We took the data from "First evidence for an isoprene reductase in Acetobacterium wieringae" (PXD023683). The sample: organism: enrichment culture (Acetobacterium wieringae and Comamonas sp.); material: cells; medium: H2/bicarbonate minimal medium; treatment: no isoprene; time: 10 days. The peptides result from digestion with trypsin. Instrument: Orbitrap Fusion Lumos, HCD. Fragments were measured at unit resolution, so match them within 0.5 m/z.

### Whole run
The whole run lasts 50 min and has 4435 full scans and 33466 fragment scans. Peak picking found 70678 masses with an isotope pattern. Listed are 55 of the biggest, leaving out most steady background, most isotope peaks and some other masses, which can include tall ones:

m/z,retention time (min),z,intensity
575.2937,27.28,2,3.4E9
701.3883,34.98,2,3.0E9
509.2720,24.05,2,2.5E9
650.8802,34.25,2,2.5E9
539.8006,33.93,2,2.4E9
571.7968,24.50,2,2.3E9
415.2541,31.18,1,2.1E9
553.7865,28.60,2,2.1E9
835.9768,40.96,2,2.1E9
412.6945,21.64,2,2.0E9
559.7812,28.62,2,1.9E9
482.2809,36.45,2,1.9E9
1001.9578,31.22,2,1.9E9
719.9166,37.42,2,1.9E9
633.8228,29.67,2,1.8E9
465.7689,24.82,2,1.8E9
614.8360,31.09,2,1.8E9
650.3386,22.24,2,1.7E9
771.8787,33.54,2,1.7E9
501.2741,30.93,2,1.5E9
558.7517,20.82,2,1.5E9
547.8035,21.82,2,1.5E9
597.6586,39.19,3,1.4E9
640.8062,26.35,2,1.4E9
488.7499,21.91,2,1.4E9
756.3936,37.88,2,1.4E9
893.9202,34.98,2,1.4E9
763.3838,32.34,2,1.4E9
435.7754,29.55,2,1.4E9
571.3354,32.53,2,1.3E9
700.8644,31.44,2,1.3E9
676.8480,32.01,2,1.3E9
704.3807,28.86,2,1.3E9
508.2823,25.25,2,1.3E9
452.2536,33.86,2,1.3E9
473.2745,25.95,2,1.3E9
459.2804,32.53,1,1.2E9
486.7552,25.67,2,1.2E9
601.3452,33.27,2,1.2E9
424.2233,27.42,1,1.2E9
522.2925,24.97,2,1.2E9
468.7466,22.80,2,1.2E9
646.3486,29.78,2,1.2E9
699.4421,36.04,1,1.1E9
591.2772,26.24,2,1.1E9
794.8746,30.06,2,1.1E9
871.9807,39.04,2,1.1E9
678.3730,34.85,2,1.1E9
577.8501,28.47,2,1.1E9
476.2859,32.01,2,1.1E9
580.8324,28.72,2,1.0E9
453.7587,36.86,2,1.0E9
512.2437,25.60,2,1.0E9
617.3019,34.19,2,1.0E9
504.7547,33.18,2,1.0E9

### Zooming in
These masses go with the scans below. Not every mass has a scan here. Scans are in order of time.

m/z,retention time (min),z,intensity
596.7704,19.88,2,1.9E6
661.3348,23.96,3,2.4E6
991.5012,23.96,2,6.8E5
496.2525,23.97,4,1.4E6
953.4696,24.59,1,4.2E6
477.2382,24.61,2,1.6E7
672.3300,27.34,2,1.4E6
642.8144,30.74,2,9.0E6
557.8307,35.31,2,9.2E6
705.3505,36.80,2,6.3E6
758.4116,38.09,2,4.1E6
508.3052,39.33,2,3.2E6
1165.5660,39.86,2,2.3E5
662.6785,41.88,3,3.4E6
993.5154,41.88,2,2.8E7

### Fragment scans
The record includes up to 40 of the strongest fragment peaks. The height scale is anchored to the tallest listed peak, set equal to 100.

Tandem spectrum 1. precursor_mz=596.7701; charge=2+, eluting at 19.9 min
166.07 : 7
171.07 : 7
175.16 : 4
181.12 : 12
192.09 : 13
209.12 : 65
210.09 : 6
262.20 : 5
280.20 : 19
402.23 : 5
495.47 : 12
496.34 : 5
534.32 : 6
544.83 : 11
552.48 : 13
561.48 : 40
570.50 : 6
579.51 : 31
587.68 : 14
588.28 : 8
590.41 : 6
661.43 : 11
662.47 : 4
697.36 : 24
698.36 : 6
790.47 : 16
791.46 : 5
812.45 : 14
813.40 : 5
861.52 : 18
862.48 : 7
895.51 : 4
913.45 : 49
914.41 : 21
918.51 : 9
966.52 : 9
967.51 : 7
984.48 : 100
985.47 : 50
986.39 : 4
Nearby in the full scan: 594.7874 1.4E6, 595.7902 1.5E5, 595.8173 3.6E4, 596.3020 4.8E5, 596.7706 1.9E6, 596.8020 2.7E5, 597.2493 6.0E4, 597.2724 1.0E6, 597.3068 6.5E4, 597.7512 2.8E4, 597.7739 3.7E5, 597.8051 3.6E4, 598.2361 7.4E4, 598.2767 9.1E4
Peptide call: AHATDYSNASR - 0.99
Peaks accounted for: 175.16 y1, 181.12 a2, 192.09 b2-NH3, 209.12 b2, 280.20 b3, 534.32 y5, 552.48 y10-H2O^2, 561.48 y10^2, 587.68 precursor-H2O^2, 697.36 y6, 698.36 y6+i, 812.45 y7, 813.40 y7+i, 895.51 y8-H2O, 913.45 y8, 966.52 y9-H2O, 984.48 y9, 985.47 y9+i

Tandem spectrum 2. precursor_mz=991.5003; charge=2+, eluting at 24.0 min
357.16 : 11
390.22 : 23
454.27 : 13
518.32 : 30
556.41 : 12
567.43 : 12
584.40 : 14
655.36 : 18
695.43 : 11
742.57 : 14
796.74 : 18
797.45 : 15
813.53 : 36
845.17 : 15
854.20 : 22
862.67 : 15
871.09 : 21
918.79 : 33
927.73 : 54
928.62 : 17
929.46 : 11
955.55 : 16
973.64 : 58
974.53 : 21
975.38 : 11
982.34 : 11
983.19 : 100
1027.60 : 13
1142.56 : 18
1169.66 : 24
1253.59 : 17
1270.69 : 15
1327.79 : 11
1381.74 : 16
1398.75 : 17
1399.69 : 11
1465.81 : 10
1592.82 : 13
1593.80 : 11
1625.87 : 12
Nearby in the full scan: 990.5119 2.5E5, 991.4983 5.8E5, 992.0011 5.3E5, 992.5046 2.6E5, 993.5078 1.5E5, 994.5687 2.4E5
Peptide call: KLDNLQQDVDASHKNEK - 0.99
Peaks accounted for: 357.16 b3, 390.22 y3, 454.27 b4-NH3, 518.32 y4, 556.41 a5, 567.43 b5-NH3, 584.40 b5, 655.36 y5, 695.43 b6-NH3, 742.57 y6, 813.53 y7, 854.20 b15^2, 871.09 y15^2, 918.79 b16^2 or y16-H2O^2, 927.73 y16^2, 955.55 b8, 1027.60 y9, 1142.56 y10, 1169.66 b10, 1253.59 y11-NH3, 1270.69 y11, 1327.79 b12, 1381.74 y12-NH3, 1398.75 y12, 1399.69 y12+i, 1592.82 b14, 1593.80 b14+i, 1625.87 y14

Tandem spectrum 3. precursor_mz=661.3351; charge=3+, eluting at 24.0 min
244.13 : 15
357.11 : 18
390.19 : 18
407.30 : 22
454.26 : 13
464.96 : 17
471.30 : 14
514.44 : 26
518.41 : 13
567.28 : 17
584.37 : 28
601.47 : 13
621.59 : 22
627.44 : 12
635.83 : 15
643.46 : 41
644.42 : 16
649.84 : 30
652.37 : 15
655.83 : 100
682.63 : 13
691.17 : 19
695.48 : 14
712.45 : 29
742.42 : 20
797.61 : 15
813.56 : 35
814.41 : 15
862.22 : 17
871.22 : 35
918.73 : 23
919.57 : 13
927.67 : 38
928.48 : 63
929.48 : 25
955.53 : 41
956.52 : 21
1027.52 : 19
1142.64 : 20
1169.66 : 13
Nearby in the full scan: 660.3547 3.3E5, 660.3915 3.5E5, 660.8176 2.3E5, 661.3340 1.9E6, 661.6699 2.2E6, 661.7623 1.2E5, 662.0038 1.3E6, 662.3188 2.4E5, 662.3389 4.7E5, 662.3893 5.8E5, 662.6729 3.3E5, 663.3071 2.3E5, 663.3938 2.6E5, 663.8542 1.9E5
The same neutral mass as scan 2, in a different charge state and at about the same time. Shared peaks include scan 2's b10, y3, y4, y6, y9, y10, y15^2 and y16^2.
Peptide call: KLDNLQQDVDASHKNEK - 0.99
Peaks accounted for: 357.11 b3 or b6^2, 390.19 y3, 407.30 y7^2, 454.26 b4-NH3, 464.96 y8^2, 471.30 b4, 514.44 y9^2, 518.41 y4, 567.28 b5-NH3, 584.37 b5, 635.83 y11^2, 695.48 b6-NH3, 712.45 b6, 742.42 y6, 813.56 y14^2 or y7, 871.22 y15^2, 918.73 b16^2 or y16-H2O^2, 927.67 y16^2, 928.48 y8, 929.48 y8+i, 955.53 b8, 956.52 b8+i, 1027.52 y9, 1142.64 y10, 1169.66 b10

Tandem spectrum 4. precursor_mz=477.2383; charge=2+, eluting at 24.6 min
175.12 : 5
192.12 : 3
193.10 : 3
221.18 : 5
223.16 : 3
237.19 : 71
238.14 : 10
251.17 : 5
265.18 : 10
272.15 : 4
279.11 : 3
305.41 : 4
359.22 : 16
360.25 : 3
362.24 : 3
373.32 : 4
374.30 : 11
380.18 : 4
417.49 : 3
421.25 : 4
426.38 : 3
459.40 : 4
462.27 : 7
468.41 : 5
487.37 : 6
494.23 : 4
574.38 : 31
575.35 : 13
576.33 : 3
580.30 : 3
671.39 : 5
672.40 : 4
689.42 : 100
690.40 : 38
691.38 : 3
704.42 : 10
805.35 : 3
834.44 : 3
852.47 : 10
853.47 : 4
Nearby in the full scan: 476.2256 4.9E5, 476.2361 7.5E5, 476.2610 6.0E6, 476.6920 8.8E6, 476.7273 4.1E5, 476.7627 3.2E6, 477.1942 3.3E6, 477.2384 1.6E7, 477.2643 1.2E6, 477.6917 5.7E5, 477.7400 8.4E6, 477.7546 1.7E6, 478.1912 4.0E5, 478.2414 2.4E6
Peptide call: TYDSLAQR - 0.99
Peaks accounted for: 175.12 y1, 237.19 a2, 265.18 b2, 362.24 b3-H2O, 374.30 y3, 380.18 b3, 468.41 precursor-H2O^2, 487.37 y4, 574.38 y5, 575.35 y5+i, 580.30 b5, 671.39 y6-H2O, 689.42 y6, 690.40 y6+i, 834.44 y7-H2O, 852.47 y7, 853.47 y7+i

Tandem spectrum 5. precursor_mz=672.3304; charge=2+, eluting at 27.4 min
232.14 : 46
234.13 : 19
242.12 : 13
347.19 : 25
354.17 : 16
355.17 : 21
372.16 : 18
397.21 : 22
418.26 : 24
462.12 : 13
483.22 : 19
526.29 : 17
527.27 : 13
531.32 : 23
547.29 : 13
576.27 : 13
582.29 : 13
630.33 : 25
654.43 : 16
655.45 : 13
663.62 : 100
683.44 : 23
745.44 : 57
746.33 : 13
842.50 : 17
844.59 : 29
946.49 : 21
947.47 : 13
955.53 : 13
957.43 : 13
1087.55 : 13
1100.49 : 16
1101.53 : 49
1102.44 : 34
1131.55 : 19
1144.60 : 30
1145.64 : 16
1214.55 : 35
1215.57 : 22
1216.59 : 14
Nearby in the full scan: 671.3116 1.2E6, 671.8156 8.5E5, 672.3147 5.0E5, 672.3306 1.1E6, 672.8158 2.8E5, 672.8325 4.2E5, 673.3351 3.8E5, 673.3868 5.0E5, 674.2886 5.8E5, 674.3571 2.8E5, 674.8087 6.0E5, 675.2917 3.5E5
Peptide call: QAGDQVDVIAN[Deamidated]GR - 0.99
Peaks accounted for: 232.14 y2, 347.19 y3, 354.17 b4-H2O, 355.17 b4-NH3, 372.16 b4, 418.26 y4, 483.22 b5-NH3, 531.32 y5, 582.29 b6-NH3, 630.33 y6, 663.62 precursor-H2O^2, 745.44 y7, 746.33 y7+i, 844.59 y8, 955.53 y9-NH3, 1087.55 y10, 1144.60 y11, 1145.64 y11+i

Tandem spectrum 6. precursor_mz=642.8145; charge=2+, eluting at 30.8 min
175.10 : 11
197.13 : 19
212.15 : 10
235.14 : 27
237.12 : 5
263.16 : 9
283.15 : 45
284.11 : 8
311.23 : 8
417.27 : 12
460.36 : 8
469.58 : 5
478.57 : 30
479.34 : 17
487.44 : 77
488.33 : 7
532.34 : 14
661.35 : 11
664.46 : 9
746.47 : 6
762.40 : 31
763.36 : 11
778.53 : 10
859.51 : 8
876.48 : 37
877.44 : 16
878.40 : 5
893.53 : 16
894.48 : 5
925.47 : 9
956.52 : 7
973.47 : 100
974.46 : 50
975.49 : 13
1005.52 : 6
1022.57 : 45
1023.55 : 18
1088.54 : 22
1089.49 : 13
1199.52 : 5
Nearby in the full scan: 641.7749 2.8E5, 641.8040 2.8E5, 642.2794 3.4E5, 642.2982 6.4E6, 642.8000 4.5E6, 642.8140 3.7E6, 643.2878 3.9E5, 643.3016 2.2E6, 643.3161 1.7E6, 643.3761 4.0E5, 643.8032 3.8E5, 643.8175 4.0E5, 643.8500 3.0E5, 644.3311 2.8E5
Peptide call: YVEDNGFSVVR - 0.99
Peaks accounted for: 175.10 y1, 235.14 a2, 263.16 b2, 460.36 y4, 661.35 b6-NH3, 664.46 y6, 778.53 y7, 876.48 y8-NH3, 877.44 y8-NH3+i, 893.53 y8, 1005.52 y9-NH3, 1022.57 y9, 1023.55 y9+i

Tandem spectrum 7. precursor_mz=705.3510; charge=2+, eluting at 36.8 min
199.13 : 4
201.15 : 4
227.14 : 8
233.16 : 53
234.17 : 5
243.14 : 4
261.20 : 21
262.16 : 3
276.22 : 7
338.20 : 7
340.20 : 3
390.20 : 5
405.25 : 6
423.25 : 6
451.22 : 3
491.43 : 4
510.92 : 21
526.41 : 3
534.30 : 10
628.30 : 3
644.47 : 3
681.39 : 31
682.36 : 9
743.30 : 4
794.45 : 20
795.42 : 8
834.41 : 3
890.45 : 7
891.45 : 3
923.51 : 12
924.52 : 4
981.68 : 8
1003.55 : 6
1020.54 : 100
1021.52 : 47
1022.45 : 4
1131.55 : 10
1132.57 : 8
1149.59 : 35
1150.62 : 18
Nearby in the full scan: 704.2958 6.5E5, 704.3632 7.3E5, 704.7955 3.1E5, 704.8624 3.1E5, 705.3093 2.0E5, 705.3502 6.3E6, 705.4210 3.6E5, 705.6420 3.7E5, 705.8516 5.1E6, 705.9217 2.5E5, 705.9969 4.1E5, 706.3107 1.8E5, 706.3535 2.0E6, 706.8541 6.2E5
Peptide call: FIEPEIFEETR - 0.99
Peaks accounted for: 233.16 a2, 243.14 b2-H2O, 261.20 b2, 276.22 y2, 390.20 b3, 405.25 y3, 510.92 y8^2, 534.30 y4, 681.39 y5, 682.36 y5+i, 794.45 y6, 795.42 y6+i, 923.51 y7, 924.52 y7+i, 1003.55 y8-NH3, 1020.54 y8, 1021.52 y8+i, 1131.55 y9-H2O, 1149.59 y9, 1150.62 y9+i

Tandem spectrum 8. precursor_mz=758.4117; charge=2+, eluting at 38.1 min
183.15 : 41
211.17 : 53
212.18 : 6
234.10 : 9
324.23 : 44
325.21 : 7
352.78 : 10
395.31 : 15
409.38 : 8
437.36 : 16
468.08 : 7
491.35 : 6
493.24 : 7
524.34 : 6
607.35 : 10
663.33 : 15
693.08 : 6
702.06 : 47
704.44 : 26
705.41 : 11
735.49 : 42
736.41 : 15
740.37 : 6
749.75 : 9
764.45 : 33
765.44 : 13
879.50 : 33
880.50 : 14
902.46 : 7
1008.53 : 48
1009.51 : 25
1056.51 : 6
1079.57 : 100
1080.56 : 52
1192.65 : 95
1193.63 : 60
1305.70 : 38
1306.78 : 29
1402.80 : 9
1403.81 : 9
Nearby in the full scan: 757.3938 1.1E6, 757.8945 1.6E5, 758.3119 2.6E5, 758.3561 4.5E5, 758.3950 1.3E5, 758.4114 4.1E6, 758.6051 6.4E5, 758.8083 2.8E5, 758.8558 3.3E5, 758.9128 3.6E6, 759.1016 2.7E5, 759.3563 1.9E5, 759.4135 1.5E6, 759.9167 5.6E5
Peptide call: IPILAEDTGLNFGR - 0.99
Peaks accounted for: 183.15 a2, 211.17 b2, 324.23 b3, 409.38 a4, 437.36 b4, 491.35 b5-NH3, 493.24 y4, 663.33 y6, 693.08 y13-H2O^2, 702.06 y13^2, 749.75 precursor-H2O^2, 764.45 y7, 765.44 y7+i, 879.50 y8, 880.50 y8+i, 1008.53 y9, 1009.51 y9+i, 1079.57 y10, 1080.56 y10+i, 1192.65 y11, 1193.63 y11+i, 1305.70 y12, 1306.78 y12+i, 1402.80 y13, 1403.81 y13+i

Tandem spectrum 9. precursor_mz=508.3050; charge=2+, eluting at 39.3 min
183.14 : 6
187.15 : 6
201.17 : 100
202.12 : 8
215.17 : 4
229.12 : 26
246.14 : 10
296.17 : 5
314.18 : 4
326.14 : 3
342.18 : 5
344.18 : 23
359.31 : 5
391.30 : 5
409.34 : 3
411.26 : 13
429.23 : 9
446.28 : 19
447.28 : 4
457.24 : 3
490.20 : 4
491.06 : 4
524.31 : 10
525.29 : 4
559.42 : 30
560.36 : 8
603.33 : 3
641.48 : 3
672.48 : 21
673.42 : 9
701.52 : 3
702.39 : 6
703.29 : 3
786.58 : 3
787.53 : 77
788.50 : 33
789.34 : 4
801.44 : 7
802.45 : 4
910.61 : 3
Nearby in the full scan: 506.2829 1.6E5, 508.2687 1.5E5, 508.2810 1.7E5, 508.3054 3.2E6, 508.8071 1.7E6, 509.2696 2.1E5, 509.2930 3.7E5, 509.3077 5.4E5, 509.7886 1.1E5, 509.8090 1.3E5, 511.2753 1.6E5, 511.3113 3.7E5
Peptide call: DLDIISIVK - 0.99
Peaks accounted for: 201.17 a2, 229.12 b2, 246.14 y2, 326.14 b3-H2O, 342.18 y3-NH3, 344.18 b3, 359.31 y3, 429.23 a4 or y4-NH3, 446.28 y4, 447.28 y4+i, 457.24 b4, 559.42 y5, 560.36 y5+i, 672.48 y6, 673.42 y6+i, 787.53 y7, 788.50 y7+i

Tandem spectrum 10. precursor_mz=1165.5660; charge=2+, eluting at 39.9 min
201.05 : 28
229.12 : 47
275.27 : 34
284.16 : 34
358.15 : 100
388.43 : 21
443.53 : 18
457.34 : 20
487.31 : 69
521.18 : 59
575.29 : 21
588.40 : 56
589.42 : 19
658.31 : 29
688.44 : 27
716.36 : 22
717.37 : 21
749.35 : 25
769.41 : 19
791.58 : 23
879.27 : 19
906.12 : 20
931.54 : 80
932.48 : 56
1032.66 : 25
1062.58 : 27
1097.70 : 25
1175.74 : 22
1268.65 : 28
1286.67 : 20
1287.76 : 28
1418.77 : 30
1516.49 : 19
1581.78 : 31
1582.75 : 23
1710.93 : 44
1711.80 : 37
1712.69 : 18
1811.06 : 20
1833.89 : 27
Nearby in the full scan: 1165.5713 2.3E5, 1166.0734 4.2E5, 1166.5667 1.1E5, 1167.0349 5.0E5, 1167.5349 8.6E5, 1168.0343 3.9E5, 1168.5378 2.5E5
Peptide call: DLEYVEYDQLMPFVTPDKK - 0.99
Peaks accounted for: 201.05 a2, 229.12 b2, 275.27 y2, 358.15 b3, 487.31 y4, 521.18 b4, 588.40 y5, 589.42 y5+i, 749.35 b6, 791.58 y13^2, 931.54 y8, 932.48 y8+i, 1062.58 y9, 1175.74 y10, 1268.65 b10, 1286.67 y11-NH3, 1418.77 y12, 1581.78 y13, 1582.75 y13+i, 1710.93 y14, 1711.80 y14+i

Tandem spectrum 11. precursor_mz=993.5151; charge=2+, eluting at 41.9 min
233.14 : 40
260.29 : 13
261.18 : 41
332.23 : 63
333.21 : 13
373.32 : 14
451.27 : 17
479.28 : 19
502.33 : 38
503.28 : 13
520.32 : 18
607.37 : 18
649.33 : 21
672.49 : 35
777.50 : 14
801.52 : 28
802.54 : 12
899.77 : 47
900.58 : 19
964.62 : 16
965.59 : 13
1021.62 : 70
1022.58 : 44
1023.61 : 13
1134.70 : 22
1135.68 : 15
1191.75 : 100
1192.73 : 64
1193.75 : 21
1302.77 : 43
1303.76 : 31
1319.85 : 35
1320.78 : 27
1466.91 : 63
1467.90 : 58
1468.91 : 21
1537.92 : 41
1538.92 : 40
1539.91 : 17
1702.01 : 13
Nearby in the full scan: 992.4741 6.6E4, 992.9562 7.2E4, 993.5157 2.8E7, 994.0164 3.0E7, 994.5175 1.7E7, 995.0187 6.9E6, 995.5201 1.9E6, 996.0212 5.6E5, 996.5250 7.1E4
Peptide call: TSPYAFQGLGYEGLELLK - 0.99
Peaks accounted for: 260.29 y2, 373.32 y3, 502.33 y4 or b5-H2O, 520.32 b5, 649.33 b6-H2O, 672.49 y6, 777.50 b7-H2O, 801.52 y7, 802.54 y7+i, 899.77 y16^2, 964.62 y8, 965.59 b9, 1021.62 y9, 1134.70 y10, 1135.68 y10+i, 1191.75 y11, 1192.73 y11+i, 1302.77 y12-NH3, 1303.76 y12-NH3+i, 1319.85 y12, 1320.78 y12+i, 1466.91 y13, 1467.90 y13+i, 1537.92 y14, 1538.92 y14+i

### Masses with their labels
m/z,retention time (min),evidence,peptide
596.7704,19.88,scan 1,AHATDYSNASR
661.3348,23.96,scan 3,KLDNLQQDVDASHKNEK
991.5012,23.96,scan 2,KLDNLQQDVDASHKNEK
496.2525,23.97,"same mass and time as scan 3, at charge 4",KLDNLQQDVDASHKNEK
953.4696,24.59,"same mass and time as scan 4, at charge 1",TYDSLAQR
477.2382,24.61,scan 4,TYDSLAQR
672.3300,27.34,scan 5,QAGDQVDVIAN[Deamidated]GR
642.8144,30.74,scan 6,YVEDNGFSVVR
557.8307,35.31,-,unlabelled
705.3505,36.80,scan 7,FIEPEIFEETR
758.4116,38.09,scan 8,IPILAEDTGLNFGR
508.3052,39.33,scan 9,DLDIISIVK
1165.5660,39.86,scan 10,DLEYVEYDQLMPFVTPDKK
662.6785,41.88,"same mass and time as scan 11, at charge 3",TSPYAFQGLGYEGLELLK
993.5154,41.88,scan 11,TSPYAFQGLGYEGLELLK